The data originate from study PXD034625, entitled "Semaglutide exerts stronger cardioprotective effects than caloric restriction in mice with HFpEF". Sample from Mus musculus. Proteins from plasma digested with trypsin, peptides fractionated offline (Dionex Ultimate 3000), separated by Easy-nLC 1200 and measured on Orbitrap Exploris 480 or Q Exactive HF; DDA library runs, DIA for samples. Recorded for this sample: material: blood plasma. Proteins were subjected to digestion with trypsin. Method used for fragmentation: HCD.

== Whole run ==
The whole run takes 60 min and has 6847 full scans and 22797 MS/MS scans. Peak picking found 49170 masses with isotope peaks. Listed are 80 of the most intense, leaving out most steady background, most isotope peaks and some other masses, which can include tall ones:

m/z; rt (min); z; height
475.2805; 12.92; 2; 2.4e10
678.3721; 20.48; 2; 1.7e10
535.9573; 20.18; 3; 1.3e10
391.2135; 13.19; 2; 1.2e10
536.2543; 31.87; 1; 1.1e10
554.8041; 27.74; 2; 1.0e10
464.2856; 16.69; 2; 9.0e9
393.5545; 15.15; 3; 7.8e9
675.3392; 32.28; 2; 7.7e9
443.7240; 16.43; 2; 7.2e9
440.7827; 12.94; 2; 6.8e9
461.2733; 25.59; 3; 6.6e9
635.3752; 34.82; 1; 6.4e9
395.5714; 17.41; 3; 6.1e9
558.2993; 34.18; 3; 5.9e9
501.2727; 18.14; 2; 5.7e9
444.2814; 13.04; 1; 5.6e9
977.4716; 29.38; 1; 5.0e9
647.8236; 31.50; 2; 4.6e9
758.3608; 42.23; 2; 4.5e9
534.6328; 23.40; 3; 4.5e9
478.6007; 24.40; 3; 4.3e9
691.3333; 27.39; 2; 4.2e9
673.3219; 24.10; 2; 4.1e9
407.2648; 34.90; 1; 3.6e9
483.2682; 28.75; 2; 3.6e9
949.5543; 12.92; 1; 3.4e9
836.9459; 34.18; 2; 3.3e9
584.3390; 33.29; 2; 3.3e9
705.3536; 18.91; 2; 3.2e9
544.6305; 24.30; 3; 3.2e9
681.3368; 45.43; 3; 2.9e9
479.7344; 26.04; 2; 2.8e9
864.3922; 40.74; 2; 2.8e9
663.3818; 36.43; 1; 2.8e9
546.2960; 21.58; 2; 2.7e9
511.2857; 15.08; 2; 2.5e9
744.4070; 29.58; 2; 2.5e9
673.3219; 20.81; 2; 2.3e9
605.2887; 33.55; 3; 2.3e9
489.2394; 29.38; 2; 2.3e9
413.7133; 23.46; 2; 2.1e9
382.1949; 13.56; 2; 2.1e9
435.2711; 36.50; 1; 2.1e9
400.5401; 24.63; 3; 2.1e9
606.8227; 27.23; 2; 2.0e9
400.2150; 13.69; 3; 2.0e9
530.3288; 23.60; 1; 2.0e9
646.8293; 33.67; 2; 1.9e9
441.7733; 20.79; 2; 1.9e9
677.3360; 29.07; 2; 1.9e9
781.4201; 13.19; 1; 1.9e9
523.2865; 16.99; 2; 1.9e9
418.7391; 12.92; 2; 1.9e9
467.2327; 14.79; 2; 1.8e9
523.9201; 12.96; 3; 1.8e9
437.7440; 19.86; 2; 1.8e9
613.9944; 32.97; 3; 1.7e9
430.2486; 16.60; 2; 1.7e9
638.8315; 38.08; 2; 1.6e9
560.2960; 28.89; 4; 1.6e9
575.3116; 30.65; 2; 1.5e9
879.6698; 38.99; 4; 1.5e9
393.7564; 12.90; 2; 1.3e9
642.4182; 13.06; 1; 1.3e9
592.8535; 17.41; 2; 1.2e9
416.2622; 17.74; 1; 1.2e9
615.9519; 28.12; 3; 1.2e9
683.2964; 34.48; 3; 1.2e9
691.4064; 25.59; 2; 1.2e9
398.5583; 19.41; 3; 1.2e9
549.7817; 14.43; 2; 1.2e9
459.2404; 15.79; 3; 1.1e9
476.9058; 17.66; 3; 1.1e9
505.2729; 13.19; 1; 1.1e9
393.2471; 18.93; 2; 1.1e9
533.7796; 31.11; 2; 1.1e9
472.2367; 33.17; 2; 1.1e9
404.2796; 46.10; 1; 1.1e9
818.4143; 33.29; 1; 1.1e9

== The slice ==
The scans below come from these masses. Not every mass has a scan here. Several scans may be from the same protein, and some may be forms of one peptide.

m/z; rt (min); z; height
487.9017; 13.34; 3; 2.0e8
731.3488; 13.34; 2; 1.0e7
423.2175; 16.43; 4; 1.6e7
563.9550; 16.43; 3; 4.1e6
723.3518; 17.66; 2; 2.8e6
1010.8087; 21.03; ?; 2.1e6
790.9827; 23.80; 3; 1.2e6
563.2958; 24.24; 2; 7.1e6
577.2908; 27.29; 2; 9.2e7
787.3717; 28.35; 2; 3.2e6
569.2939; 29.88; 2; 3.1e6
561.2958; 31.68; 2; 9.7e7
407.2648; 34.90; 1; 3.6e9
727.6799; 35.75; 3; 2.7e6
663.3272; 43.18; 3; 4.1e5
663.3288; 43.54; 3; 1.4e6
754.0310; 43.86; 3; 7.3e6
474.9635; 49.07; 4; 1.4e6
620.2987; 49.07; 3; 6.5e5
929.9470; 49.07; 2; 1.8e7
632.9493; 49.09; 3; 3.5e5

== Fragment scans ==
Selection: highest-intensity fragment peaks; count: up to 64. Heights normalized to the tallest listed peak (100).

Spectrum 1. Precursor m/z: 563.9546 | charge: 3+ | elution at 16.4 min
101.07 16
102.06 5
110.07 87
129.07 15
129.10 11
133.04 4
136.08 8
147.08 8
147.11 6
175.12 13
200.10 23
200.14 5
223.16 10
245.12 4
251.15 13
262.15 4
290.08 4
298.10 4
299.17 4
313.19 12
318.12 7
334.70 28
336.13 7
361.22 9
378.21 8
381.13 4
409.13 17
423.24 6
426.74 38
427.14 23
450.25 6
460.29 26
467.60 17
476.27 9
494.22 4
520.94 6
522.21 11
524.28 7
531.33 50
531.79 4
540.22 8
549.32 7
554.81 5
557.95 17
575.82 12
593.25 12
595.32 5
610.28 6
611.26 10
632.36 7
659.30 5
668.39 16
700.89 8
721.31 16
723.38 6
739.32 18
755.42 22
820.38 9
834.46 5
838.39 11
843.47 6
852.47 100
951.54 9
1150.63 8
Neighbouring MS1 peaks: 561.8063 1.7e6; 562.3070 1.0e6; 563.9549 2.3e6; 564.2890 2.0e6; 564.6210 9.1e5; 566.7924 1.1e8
Likeliest peptide: EC(+57.02)HLAQVPSHAVVSR [99%]
Source protein: Lactotransferrin (Ltf, P08071)
Fragment ions: 101.07 imm Q; 102.06 a1; 110.07 imm H; 133.04 imm C(cam); 175.12 y1; 200.10 AQ internal; 223.16 HL-CO internal; 245.12 y2-NH3; 251.15 HL internal; 262.15 y2; 290.08 b2; 298.10 C(+57.02)H internal; 299.17 AQV internal; 313.19 LAQ internal; 334.70 y6(2+); 361.22 y3; 378.21 y7(2+); 409.13 b3-H2O; 426.74 y8(2+); 427.14 b3; 450.25 HLAQ internal; 460.29 y4; 467.60 y13(3+); 476.27 y9(2+); 520.94 y14(3+); 522.21 b4-H2O; 531.33 y5; 531.79 y10-NH3(2+); 540.22 b4; 557.95 p-H2O(3+); 575.82 y11(2+); 593.25 b5-H2O; 611.26 b5; 632.36 y12(2+); 668.39 y6; 700.89 y13(2+); 721.31 b6-H2O; 739.32 b6; 755.42 y7; 820.38 b7-H2O; 834.46 y8-H2O; 838.39 b7; 852.47 y8; 951.54 y9; 1150.63 y11

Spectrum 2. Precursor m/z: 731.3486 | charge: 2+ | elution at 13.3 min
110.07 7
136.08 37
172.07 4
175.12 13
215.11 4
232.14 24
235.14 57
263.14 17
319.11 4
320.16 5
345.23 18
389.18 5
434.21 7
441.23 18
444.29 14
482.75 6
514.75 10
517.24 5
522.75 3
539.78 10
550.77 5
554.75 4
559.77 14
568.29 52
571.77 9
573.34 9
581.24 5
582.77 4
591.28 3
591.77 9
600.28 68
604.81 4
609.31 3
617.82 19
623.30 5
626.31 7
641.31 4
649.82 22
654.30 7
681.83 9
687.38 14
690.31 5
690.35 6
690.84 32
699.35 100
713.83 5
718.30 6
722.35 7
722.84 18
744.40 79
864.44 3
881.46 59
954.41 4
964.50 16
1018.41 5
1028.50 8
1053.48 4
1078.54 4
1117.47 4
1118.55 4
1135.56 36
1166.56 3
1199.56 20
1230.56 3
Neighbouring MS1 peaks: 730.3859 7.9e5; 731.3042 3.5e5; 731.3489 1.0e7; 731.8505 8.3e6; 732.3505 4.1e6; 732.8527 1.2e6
Likeliest peptide: YVGNM(+15.99)HGNEVLGR [99%]
Source protein: Carboxypeptidase N catalytic chain (Cpn1, Q9JJN5)
Fragment ions: 110.07 imm H; 136.08 imm Y; 172.07 GN internal; 175.12 y1; 215.11 y2-NH3; 232.14 y2; 235.14 a2; 263.14 b2; 319.11 GNM(+15.99) internal; 320.16 b3; 345.23 y3; 434.21 b4; 441.23 y8(2+); 444.29 y4; 482.75 y9-CH4SO(2+); 514.75 y9(2+); 517.24 b5-CH4SO; 539.78 y10-CH4SO(2+); 568.29 y11-CH4SO(2+); 571.77 y10(2+); 573.34 y5; 581.24 b5; 591.28 y11-H2O(2+); 591.77 y11-NH3(2+); 600.28 y11(2+); 617.82 y12-CH4SO(2+); 641.31 y12-NH3(2+); 649.82 y12(2+); 654.30 b6-CH4SO; 687.38 y6; 699.35 p-CH4SO(2+); 718.30 b6; 722.35 p-H2O(2+); 722.84 p-NH3(2+); 744.40 y7; 864.44 y8-NH3; 881.46 y8; 954.41 b9-CH4SO; 964.50 y9-CH4SO; 1018.41 b9; 1028.50 y9; 1053.48 b10-CH4SO; 1078.54 y10-CH4SO; 1117.47 b10; 1135.56 y11-CH4SO; 1166.56 b11-CH4SO; 1199.56 y11; 1230.56 b11

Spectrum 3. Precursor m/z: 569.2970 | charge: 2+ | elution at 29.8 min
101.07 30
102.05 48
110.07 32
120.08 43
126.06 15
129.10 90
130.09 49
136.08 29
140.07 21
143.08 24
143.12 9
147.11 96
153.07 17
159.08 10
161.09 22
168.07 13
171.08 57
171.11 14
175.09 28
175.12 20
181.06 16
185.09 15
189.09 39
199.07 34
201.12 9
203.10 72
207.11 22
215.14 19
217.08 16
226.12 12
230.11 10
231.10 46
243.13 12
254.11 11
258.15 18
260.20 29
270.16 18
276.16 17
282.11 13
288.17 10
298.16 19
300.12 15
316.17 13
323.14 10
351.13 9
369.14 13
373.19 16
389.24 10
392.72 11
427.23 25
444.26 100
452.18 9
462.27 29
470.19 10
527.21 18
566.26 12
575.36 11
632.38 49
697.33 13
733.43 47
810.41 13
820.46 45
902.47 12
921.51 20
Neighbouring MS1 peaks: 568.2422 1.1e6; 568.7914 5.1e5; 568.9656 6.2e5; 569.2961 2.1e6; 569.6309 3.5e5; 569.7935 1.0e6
Likeliest peptide: ESTSTGIW(+15.99)LK [90%]
Source protein: Macrophage colony-stimulating factor 1 receptor (Csf1r, P09581)
Fragment ions: 102.05 a1; 129.10 y1-H2O; 130.09 y1-NH3; 147.11 y1; 189.09 a2; 199.07 b2-H2O; 217.08 b2; 260.20 y2; 300.12 b3-H2O; 373.19 GIW(+15.99) internal; 444.26 y3-H2O; 462.27 y3; 575.36 y4; 632.38 y5; 733.43 y6; 820.46 y7; 921.51 y8

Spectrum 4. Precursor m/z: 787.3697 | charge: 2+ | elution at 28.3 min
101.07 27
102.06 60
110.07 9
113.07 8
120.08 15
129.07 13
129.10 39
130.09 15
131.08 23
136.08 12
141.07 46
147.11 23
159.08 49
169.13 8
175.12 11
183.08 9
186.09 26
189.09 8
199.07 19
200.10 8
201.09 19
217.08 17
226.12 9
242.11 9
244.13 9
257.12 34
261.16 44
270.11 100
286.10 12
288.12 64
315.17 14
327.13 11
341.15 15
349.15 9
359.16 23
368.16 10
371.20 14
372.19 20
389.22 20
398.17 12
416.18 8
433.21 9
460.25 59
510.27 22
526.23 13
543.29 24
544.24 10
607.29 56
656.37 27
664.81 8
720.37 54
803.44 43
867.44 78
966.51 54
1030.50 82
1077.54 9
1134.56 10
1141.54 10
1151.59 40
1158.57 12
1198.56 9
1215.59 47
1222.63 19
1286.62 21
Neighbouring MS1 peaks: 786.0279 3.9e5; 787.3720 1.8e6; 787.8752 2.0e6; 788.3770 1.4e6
Likeliest peptide: ASEAGQYFLM(+15.99)AQNK [99%]
Source protein: Macrophage colony-stimulating factor 1 receptor (Csf1r, P09581)
Fragment ions: 101.07 imm Q; 102.06 imm E; 120.08 imm F; 129.07 AG internal; 129.10 y1-H2O; 130.09 y1-NH3; 131.08 a2; 136.08 imm Y; 141.07 b2-H2O; 147.11 y1; 159.08 b2; 183.08 EA-H2O internal; 186.09 GQ internal; 189.09 SE-CO internal; 199.07 SE-H2O internal; 200.10 AQ internal; 201.09 EA internal; 217.08 SE internal; 244.13 y2-NH3; 257.12 AGQ internal; 261.16 y2; 270.11 b3-H2O; 288.12 b3; 341.15 b4-H2O; 349.15 GQY internal; 359.16 b4; 371.20 y3-H2O; 372.19 y3-NH3; 389.22 y3; 398.17 b5-H2O; 416.18 b5; 460.25 y4; 526.23 b6-H2O; 543.29 y5-CH4SO; 544.24 b6; 607.29 y5; 656.37 y6-CH4SO; 720.37 y6; 803.44 y7-CH4SO; 867.44 y7; 966.51 y8-CH4SO; 1030.50 y8; 1141.54 y9-NH3; 1151.59 y10-CH4SO; 1158.57 y9; 1198.56 y10-NH3; 1215.59 y10; 1222.63 y11-CH4SO; 1286.62 y11

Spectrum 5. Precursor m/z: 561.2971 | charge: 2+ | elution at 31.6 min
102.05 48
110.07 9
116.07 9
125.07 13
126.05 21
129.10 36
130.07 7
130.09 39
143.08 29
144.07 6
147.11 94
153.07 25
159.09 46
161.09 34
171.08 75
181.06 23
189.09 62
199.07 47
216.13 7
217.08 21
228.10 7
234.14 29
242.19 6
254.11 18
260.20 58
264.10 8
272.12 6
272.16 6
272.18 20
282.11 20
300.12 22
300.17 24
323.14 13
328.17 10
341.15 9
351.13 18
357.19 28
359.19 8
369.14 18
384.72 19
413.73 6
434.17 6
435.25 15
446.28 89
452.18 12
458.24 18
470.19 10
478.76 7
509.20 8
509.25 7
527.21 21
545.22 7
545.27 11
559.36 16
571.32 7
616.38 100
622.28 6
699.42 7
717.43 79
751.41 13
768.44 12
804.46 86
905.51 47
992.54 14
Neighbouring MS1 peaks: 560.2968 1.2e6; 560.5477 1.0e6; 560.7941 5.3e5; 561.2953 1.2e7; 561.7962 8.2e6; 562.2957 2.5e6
Against scan 3, this peptide measures about 16.00 Da lighter. The peaks in common include that scan's b2, y1 and y2. Moved by the same mass: scan 3's y3 to 446.28, y4 to 559.36, y5 to 616.38, y6 to 717.43, y7 to 804.46.
Likeliest peptide: ESTSTGIWLK [99%]
Source protein: Macrophage colony-stimulating factor 1 receptor (Csf1r, P09581)
Fragment ions: 102.05 a1; 129.10 y1-H2O; 130.09 y1-NH3; 147.11 y1; 159.09 imm W; 189.09 a2; 199.07 b2-H2O; 217.08 b2; 242.19 y2-H2O; 260.20 y2; 272.16 TGI internal; 272.18 IW-CO internal; 300.12 b3-H2O; 300.17 IW internal; 357.19 GIW internal; 359.19 STGI internal; 446.28 y3; 458.24 TGIW internal; 545.22 b6-H2O; 559.36 y4; 616.38 y5; 699.42 y6-H2O; 717.43 y6; 804.46 y7; 905.51 y8; 992.54 y9

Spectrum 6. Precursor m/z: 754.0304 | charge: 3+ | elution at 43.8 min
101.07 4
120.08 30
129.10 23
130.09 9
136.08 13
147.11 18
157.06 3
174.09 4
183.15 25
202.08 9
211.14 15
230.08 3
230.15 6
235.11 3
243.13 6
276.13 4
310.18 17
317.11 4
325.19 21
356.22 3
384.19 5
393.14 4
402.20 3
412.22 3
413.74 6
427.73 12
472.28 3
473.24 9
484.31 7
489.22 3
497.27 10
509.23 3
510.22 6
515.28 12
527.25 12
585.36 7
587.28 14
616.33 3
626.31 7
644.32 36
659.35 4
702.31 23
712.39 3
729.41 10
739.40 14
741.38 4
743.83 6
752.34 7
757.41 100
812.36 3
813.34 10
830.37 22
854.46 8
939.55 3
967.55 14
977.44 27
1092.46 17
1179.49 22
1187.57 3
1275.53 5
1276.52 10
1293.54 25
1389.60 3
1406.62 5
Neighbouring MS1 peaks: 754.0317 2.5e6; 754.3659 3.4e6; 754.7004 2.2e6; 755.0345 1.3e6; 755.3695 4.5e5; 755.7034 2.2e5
Likeliest peptide: GDTKLEIPLNSDFQDNYYK [99%]
Source protein: Macrophage colony-stimulating factor 1 receptor (Csf1r, P09581)
Fragment ions: 101.07 imm Q; 120.08 imm F; 129.10 y1-H2O; 130.09 y1-NH3; 136.08 imm Y; 147.11 y1; 174.09 NS-CO internal; 183.15 IP-CO internal; 202.08 NS internal; 211.14 IP internal; 230.08 DN internal; 230.15 TK internal; 243.13 LE internal; 276.13 FQ internal; 310.18 y2; 317.11 NSD internal; 325.19 PLN internal; 356.22 LEI internal; 384.19 b4-H2O; 393.14 DNY internal; 402.20 b4; 412.22 PLNS internal; 427.73 b8(2+); 472.28 TKLE internal; 473.24 y3; 484.31 KLEI internal; 489.22 y7(2+); 497.27 b5-H2O; 515.28 b5; 527.25 PLNSD internal; 587.28 y4; 616.33 a6; 626.31 b6-H2O; 644.32 b6; 702.31 y5; 729.41 a7; 739.40 b7-H2O; 743.83 y12-NH3(2+); 752.34 y12(2+); 757.41 b7; 812.36 y6-H2O; 813.34 y6-NH3; 830.37 y6; 854.46 b8; 939.55 a9; 967.55 b9; 977.44 y7; 1092.46 y8; 1179.49 y9; 1275.53 y10-H2O; 1276.52 y10-NH3; 1293.54 y10; 1389.60 y11-NH3; 1406.62 y11

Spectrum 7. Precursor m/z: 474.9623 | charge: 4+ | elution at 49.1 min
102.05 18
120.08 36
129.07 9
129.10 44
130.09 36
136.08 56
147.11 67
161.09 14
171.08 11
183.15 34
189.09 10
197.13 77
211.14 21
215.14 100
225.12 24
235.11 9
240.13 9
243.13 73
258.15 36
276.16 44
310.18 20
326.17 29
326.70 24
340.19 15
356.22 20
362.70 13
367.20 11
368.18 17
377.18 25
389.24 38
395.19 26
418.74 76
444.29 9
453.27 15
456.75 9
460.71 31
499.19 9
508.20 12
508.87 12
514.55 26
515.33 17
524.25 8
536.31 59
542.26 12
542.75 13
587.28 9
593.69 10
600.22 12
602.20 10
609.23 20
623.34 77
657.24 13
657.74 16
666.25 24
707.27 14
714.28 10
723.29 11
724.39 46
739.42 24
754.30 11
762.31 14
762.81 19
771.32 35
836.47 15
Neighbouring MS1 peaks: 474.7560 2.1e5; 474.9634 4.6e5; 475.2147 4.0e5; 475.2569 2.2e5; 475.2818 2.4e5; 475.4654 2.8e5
Relative to scan 6, this peptide measures about 363.25 Da lighter. The peaks in common include scan 6's y1, y2 and y4.
Likeliest peptide: LEIPLNSDFQDNYYK with a calcium ion in place of two protons (+37.947 Da); the site is not settled [90%]
Source protein: Macrophage colony-stimulating factor 1 receptor (Csf1r, P09581)
Fragment ions: 102.05 imm E; 120.08 imm F; 129.10 y1-H2O; 130.09 y1-NH3; 136.08 imm Y; 147.11 y1; 215.14 a2; 225.12 b2-H2O; 243.13 b2; 310.18 y2; 340.19 EIP internal; 356.22 b3; 453.27 b4; 587.28 y4; 600.22 y9-H2O(2+); 609.23 y9(2+); 657.24 y10-H2O(2+); 657.74 y10-NH3(2+); 666.25 y10(2+); 714.28 y11-NH3(2+); 762.31 y12-H2O(2+); 762.81 y12-NH3(2+); 771.32 y12(2+)

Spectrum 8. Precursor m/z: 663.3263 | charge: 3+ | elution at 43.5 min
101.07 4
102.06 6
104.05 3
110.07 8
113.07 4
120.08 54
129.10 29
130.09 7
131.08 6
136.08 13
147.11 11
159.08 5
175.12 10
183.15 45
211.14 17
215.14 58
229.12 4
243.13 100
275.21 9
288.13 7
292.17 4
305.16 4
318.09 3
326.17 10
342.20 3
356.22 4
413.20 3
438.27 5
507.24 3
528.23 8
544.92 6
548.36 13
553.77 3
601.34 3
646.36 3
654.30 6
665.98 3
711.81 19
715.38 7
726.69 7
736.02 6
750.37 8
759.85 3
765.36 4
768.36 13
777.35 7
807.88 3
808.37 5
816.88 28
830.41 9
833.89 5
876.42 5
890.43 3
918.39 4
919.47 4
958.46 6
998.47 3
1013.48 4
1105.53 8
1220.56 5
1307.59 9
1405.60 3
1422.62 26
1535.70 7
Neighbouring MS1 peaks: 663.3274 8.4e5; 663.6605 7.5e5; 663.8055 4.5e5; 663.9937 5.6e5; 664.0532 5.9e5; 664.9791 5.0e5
Against scan 7, this peptide measures about 91.14 Da heavier. Shared peaks include scan 7's b2, b3 and y1. Moved by the same mass, divided by the ion's charge: that scan's y10(2+) to 711.81 (y11(2+) here), y12(2+) to 816.88 (y13(2+) here).
Likeliest peptide: LEIPLN(+0.98)SDFQDNYYKK [99%]
Source protein: Macrophage colony-stimulating factor 1 receptor (Csf1r, P09581)
Fragment ions: 101.07 imm Q; 102.06 imm E; 120.08 imm F; 129.10 y1-H2O; 130.09 y1-NH3; 136.08 imm Y; 147.11 y1; 183.15 IP-CO internal; 211.14 IP internal; 215.14 a2; 229.12 LN(+0.98) internal; 243.13 b2; 275.21 y2; 292.17 YK internal; 318.09 N(+0.98)SD internal; 326.17 PLN(+0.98) internal; 356.22 b3; 413.20 PLN(+0.98)S internal; 438.27 y3; 528.23 PLN(+0.98)SD internal; 544.92 y13(3+); 601.34 y4; 654.30 y10(2+); 711.81 y11(2+); 715.38 y5; 768.36 y12(2+); 807.88 y13-H2O(2+); 808.37 y13-NH3(2+); 816.88 y13(2+); 830.41 y6; 958.46 y7; 1013.48 b9-NH3; 1105.53 y8; 1220.56 y9; 1307.59 y10; 1405.60 y11-NH3; 1422.62 y11; 1535.70 y12

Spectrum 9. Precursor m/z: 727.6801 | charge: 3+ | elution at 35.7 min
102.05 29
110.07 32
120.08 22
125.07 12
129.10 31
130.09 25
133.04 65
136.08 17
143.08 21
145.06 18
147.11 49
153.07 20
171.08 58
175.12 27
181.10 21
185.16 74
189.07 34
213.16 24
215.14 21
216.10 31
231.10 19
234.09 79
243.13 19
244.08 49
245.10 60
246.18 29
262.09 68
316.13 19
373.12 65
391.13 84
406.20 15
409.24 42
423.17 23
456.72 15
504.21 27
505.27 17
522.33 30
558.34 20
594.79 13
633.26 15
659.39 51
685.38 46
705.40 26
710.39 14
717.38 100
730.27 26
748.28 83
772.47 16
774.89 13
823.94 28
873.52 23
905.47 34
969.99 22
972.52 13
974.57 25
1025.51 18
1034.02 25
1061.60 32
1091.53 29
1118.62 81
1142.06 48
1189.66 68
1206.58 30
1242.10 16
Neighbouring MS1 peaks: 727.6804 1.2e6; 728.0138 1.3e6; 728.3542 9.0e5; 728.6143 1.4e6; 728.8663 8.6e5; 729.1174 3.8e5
Likeliest peptide: C(+57.02)TELEDPM(+15.99)AGSTTIHLYVK [99%]
Source protein: Macrophage colony-stimulating factor 1 receptor (Csf1r, P09581)
Fragment ions: 102.05 imm E; 110.07 imm H; 129.10 y1-H2O; 130.09 y1-NH3; 133.04 a1; 136.08 imm Y; 145.06 GS internal; 147.11 y1; 215.14 TI internal; 216.10 AGS internal; 231.10 TE internal; 234.09 a2; 243.13 EL internal; 244.08 b2-H2O; 245.10 PM(+15.99) internal; 246.18 y2; 262.09 b2; 316.13 PM(+15.99)A internal; 373.12 b3-H2O; 391.13 b3; 409.24 y3; 504.21 b4; 522.33 y4; 633.26 b5; 659.39 y5; 685.38 y13-CH4SO(2+); 717.38 y13(2+); 730.27 b6-H2O; 748.28 b6; 772.47 y6; 774.89 y14(2+); 873.52 y7; 974.57 y8; 1061.60 y9; 1118.62 y10; 1189.66 y11

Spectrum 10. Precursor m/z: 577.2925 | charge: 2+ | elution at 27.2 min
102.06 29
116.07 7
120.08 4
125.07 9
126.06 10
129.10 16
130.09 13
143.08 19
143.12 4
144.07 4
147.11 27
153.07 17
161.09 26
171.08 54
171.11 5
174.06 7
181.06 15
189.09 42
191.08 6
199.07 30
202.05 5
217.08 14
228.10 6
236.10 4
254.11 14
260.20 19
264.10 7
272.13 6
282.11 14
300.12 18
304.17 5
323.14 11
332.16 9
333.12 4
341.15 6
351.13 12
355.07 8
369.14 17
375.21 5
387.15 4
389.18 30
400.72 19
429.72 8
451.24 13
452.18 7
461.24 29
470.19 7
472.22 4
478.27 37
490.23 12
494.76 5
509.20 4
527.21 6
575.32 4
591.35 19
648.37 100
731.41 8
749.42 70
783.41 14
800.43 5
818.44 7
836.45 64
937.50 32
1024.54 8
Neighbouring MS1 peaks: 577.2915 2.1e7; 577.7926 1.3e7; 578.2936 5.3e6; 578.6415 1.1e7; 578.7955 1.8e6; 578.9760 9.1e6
Compared with scan 5, this peptide measures about 31.99 Da heavier. The peaks in common include that scan's b2, y1 and y2. Shifted by that mass: that scan's y3 to 478.27, y4 to 591.35, y5 to 648.37, y6 to 749.42, y7 to 836.45.
Likeliest peptide: ESTSTGIW(+31.99)LK [90%]
Source protein: Macrophage colony-stimulating factor 1 receptor (Csf1r, P09581)
Fragment ions: 102.06 a1; 129.10 y1-H2O; 130.09 y1-NH3; 143.12 GI-CO internal; 147.11 y1; 171.11 GI internal; 189.09 a2; 199.07 b2-H2O; 217.08 b2; 260.20 y2; 300.12 b3-H2O; 304.17 IW(+31.99)-CO internal; 332.16 IW(+31.99) internal; 375.21 y6(2+); 387.15 b4-H2O; 389.18 GIW(+31.99) internal; 461.24 y3-NH3; 478.27 y3; 490.23 TGIW(+31.99) internal; 591.35 y4; 648.37 y5; 731.41 y6-H2O; 749.42 y6; 818.44 y7-H2O; 836.45 y7; 937.50 y8; 1024.54 y9

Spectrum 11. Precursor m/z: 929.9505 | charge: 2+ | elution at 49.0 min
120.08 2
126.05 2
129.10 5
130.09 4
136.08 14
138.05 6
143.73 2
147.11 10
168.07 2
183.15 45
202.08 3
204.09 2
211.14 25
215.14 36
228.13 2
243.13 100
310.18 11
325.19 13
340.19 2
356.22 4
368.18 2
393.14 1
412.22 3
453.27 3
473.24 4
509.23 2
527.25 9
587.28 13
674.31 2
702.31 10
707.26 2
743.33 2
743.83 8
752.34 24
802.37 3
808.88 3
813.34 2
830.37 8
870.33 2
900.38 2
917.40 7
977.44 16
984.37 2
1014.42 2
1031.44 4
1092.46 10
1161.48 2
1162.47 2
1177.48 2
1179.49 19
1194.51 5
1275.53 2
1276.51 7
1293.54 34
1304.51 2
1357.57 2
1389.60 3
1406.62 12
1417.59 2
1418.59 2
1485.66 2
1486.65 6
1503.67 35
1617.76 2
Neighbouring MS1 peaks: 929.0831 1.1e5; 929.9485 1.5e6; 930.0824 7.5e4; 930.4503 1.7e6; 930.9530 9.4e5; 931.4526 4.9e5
Compared with scan 7, this peptide measures about 37.93 Da lighter. Recurring here: scan 7's b2, b3, b4, y1, y2 and y4. Shifted by that mass, divided by the ion's charge: scan 7's y12(2+) to 752.34.
Likeliest peptide: LEIPLNSDFQDNYYK [99%]
Source protein: Macrophage colony-stimulating factor 1 receptor (Csf1r, P09581)
Fragment ions: 120.08 imm F; 129.10 y1-H2O; 130.09 y1-NH3; 136.08 imm Y; 147.11 y1; 183.15 IP-CO internal; 202.08 NS internal; 211.14 IP internal; 215.14 a2; 228.13 LN internal; 243.13 b2; 310.18 y2; 325.19 PLN internal; 340.19 EIP internal; 356.22 b3; 393.14 DNY internal; 412.22 PLNS internal; 453.27 b4; 473.24 y3; 527.25 PLNSD internal; 587.28 y4; 674.31 PLNSDF internal; 702.31 y5; 743.33 y12-H2O(2+); 743.83 y12-NH3(2+); 752.34 y12(2+); 808.88 y13(2+); 813.34 y6-NH3; 830.37 y6; 977.44 y7; 1092.46 y8; 1161.48 y9-H2O; 1162.47 y9-NH3; 1179.49 y9; 1275.53 y10-H2O; 1276.51 y10-NH3; 1293.54 y10; 1389.60 y11-NH3; 1406.62 y11; 1485.66 y12-H2O; 1486.65 y12-NH3; 1503.67 y12

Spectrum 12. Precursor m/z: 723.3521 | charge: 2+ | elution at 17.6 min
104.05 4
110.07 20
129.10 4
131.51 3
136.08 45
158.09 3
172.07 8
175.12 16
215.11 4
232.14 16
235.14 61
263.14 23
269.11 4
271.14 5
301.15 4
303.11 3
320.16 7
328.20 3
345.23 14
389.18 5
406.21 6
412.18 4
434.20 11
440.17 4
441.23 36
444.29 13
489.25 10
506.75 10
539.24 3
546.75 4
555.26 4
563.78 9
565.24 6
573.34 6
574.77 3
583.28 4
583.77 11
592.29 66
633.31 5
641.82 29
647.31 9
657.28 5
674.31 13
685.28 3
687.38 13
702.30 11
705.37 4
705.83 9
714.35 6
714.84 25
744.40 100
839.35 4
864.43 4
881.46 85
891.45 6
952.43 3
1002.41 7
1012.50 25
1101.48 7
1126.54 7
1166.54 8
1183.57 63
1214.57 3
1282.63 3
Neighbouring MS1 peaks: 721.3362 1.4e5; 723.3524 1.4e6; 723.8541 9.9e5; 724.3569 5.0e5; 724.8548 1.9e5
Relative to scan 2, this peptide measures about 15.99 Da lighter. Recurring here: scan 2's y2, y3, y4, y5, y6, y7, y8 and y8(2+). Moved by the same mass: scan 2's b5 to 565.24, b6 to 702.30, b9 to 1002.41, b10 to 1101.48, b11 to 1214.57.
Likeliest peptide: YVGNMHGNEVLGR [99%]
Source protein: Carboxypeptidase N catalytic chain (Cpn1, Q9JJN5)
Fragment ions: 104.05 imm M; 110.07 imm H; 136.08 imm Y; 158.09 y1-NH3; 172.07 GN internal; 175.12 y1; 215.11 y2-NH3; 232.14 y2; 235.14 a2; 263.14 b2; 269.11 MH internal; 271.14 VGN internal; 303.11 GNM internal; 320.16 b3; 328.20 y3-NH3; 345.23 y3; 406.21 a4; 434.20 b4; 440.17 GNMH internal; 441.23 y8(2+); 444.29 y4; 506.75 y9(2+); 555.26 y10-NH3(2+); 563.78 y10(2+); 565.24 b5; 573.34 y5; 583.28 y11-H2O(2+); 583.77 y11-NH3(2+); 592.29 y11(2+); 633.31 y12-NH3(2+); 641.82 y12(2+); 674.31 a6; 685.28 b6-NH3; 687.38 y6; 702.30 b6; 714.35 p-H2O(2+); 714.84 p-NH3(2+); 744.40 y7; 864.43 y8-NH3; 881.46 y8; 1002.41 b9; 1012.50 y9; 1101.48 b10; 1126.54 y10; 1166.54 y11-NH3; 1183.57 y11; 1214.57 b11; 1282.63 y12

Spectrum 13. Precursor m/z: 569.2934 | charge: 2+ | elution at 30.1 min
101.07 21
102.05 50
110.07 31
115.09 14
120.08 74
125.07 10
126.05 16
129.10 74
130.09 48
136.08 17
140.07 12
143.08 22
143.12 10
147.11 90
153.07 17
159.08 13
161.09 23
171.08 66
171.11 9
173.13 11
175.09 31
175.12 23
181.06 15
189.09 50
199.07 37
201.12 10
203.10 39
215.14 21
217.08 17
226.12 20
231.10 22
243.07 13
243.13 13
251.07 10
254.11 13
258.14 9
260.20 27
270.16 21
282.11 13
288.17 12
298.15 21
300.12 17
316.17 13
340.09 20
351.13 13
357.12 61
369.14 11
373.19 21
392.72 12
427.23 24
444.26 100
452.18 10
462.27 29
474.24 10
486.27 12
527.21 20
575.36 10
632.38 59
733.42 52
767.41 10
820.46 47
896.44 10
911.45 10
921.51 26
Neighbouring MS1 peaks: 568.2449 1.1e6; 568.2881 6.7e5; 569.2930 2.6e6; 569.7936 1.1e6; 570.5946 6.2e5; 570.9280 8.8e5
Same precursor as scan 3 and at about the same time. The peaks in common include scan 3's y1, y2, y3, y4, y5, y6, y7 and y8.
Likeliest peptide: ESTSTGIW(+15.99)LK [90%]
Source protein: Macrophage colony-stimulating factor 1 receptor (Csf1r, P09581)
Fragment ions: 102.05 a1; 129.10 y1-H2O; 130.09 y1-NH3; 147.11 y1; 189.09 a2; 199.07 b2-H2O; 217.08 b2; 260.20 y2; 300.12 b3-H2O; 373.19 GIW(+15.99) internal; 444.26 y3-H2O; 462.27 y3; 474.24 TGIW(+15.99) internal; 486.27 GIW(+15.99)L internal; 575.36 y4; 632.38 y5; 733.42 y6; 820.46 y7; 921.51 y8

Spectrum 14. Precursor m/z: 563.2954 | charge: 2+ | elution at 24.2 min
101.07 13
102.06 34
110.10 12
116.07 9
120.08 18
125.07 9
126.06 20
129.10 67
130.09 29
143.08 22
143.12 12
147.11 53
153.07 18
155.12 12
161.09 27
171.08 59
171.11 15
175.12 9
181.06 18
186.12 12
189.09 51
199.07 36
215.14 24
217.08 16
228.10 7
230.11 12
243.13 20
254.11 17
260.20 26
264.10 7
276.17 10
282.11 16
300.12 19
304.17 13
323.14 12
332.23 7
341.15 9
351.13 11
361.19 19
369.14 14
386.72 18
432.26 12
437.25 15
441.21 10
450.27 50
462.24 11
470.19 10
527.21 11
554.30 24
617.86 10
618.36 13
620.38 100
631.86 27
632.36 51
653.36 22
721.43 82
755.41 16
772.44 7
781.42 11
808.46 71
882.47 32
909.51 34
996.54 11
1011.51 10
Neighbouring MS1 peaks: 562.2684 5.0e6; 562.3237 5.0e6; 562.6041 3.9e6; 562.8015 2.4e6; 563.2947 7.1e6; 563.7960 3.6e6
Compared with scan 5, this peptide measures about 4.00 Da heavier. The peaks in common include that scan's b2, y1 and y2. Moved by the same mass: that scan's y3 to 450.27, y5 to 620.38, y6 to 721.43, y7 to 808.46, y8 to 909.51.
Likeliest peptide: ESTSTGIW(+3.99)LK [90%]
Source protein: Macrophage colony-stimulating factor 1 receptor (Csf1r, P09581)
Fragment ions: 102.06 a1; 129.10 y1-H2O; 130.09 y1-NH3; 143.12 GI-CO internal; 147.11 y1; 171.11 GI internal; 189.09 a2; 199.07 b2-H2O; 217.08 b2; 260.20 y2; 276.17 IW(+3.99)-CO internal; 300.12 b3-H2O; 304.17 IW(+3.99) internal; 361.19 GIW(+3.99) internal; 432.26 y3-H2O; 450.27 y3; 462.24 TGIW(+3.99) internal; 620.38 y5; 721.43 y6; 808.46 y7; 909.51 y8; 996.54 y9

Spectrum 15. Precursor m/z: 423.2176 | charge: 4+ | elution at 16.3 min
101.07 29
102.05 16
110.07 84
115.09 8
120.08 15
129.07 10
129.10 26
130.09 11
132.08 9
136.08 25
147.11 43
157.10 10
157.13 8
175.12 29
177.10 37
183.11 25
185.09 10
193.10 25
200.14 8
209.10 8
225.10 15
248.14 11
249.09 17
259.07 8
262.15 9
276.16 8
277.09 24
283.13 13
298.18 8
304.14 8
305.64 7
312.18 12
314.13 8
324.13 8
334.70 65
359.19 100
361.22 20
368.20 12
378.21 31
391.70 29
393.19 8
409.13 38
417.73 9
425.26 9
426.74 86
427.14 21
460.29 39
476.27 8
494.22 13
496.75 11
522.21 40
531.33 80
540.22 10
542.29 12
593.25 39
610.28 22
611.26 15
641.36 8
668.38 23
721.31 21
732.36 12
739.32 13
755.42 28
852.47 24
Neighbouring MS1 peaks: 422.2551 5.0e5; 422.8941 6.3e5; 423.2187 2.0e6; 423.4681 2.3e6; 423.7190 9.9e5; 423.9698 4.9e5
Same neutral mass as scan 1, at another charge and at about the same time. The peaks in common include that scan's y5, y6, y6(2+), y7, y7(2+), y8, y8(2+) and y9(2+).
Likeliest peptide: EC(+57.02)HLAQVPSHAVVSR [99%]
Source protein: Lactotransferrin (Ltf, P08071)
Fragment ions: 101.07 imm Q; 102.05 a1; 110.07 imm H; 157.10 PS-CO internal; 175.12 y1; 185.09 PS internal; 209.10 HA internal; 225.10 SH internal; 262.15 y2; 334.70 y6(2+); 361.22 y3; 378.21 y7(2+); 393.19 PSHA internal; 409.13 b3-H2O; 417.73 y8-H2O(2+); 426.74 y8(2+); 427.14 b3; 460.29 y4; 476.27 y9(2+); 522.21 b4-H2O; 531.33 y5; 540.22 b4; 593.25 b5-H2O; 611.26 b5; 668.38 y6; 721.31 b6-H2O; 739.32 b6; 755.42 y7; 852.47 y8

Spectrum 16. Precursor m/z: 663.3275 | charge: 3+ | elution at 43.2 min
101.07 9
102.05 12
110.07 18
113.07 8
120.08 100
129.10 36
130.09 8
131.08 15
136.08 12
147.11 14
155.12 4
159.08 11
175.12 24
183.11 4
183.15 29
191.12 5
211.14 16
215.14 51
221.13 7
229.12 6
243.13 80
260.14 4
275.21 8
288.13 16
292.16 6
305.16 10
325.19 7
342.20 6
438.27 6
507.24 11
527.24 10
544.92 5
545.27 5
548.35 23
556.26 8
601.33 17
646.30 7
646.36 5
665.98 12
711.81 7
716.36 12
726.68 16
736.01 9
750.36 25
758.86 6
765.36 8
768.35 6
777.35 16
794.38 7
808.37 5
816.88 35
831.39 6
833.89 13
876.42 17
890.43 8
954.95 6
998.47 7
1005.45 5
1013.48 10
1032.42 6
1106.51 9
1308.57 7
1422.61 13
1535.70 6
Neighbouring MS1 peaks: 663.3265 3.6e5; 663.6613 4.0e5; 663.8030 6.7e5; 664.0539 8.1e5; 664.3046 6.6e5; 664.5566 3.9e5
Same precursor as scan 8 and at about the same time. A modification may sit on another residue here, which would move the fragments between the two sites. Shared peaks include that scan's y3, y4, y11, y11(2+), y12, y12(2+), y13(2+) and y13(3+).
Likeliest peptide: LEIPLNSDFQDN(+0.98)YYKK [99%]
Source protein: Macrophage colony-stimulating factor 1 receptor (Csf1r, P09581)
Fragment ions: 101.07 imm Q; 102.05 imm E; 120.08 imm F; 129.10 y1-H2O; 130.09 y1-NH3; 136.08 imm Y; 147.11 y1; 183.15 IP-CO internal; 211.14 IP internal; 215.14 a2; 243.13 b2; 275.21 y2; 292.16 YK internal; 325.19 PLN internal; 438.27 y3; 527.24 PLNSD internal; 544.92 y13(3+); 601.33 y4; 711.81 y11(2+); 716.36 y5; 768.35 y12(2+); 808.37 y13-NH3(2+); 816.88 y13(2+); 831.39 y6; 1106.51 y8; 1308.57 y10; 1422.61 y11; 1535.70 y12

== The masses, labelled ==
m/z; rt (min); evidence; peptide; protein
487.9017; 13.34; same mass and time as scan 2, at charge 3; YVGNM(+15.99)HGNEVLGR; Cpn1
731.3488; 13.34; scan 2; YVGNM(+15.99)HGNEVLGR; Cpn1
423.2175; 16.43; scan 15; EC(+57.02)HLAQVPSHAVVSR; Ltf
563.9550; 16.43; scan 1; EC(+57.02)HLAQVPSHAVVSR; Ltf
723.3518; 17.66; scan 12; YVGNMHGNEVLGR; Cpn1
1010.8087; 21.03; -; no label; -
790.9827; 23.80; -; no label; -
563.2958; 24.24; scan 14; ESTSTGIW(+3.99)LK; Csf1r
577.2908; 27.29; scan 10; ESTSTGIW(+31.99)LK; Csf1r
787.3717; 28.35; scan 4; ASEAGQYFLM(+15.99)AQNK; Csf1r
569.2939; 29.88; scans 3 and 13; ESTSTGIW(+15.99)LK; Csf1r
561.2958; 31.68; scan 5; ESTSTGIWLK; Csf1r
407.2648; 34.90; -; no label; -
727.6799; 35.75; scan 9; C(+57.02)TELEDPM(+15.99)AGSTTIHLYVK; Csf1r
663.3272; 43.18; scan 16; LEIPLNSDFQDN(+0.98)YYKK; Csf1r
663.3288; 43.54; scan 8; LEIPLN(+0.98)SDFQDNYYKK; Csf1r
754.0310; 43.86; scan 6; GDTKLEIPLNSDFQDNYYK; Csf1r
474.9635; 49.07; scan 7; LEIPLNSDFQDNYYK and a calcium ion in place of two protons (+37.947 Da), position not fixed by the fragments; Csf1r
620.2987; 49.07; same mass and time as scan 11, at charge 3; LEIPLNSDFQDNYYK; Csf1r
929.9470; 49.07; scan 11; LEIPLNSDFQDNYYK; Csf1r
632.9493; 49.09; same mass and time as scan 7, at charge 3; LEIPLNSDFQDNYYK and a calcium ion in place of two protons (+37.947 Da), position not fixed by the fragments; Csf1r

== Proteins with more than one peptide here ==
- Scans 3, 4, 5, 6, 7, 8, 9, 10, 11, 13, 14 and 16: 6 peptides of Macrophage colony-stimulating factor 1 receptor (Csf1r, P09581). These scans cover residues 84-102, 185-194, 240-259 and 371-384 of its 977 residues.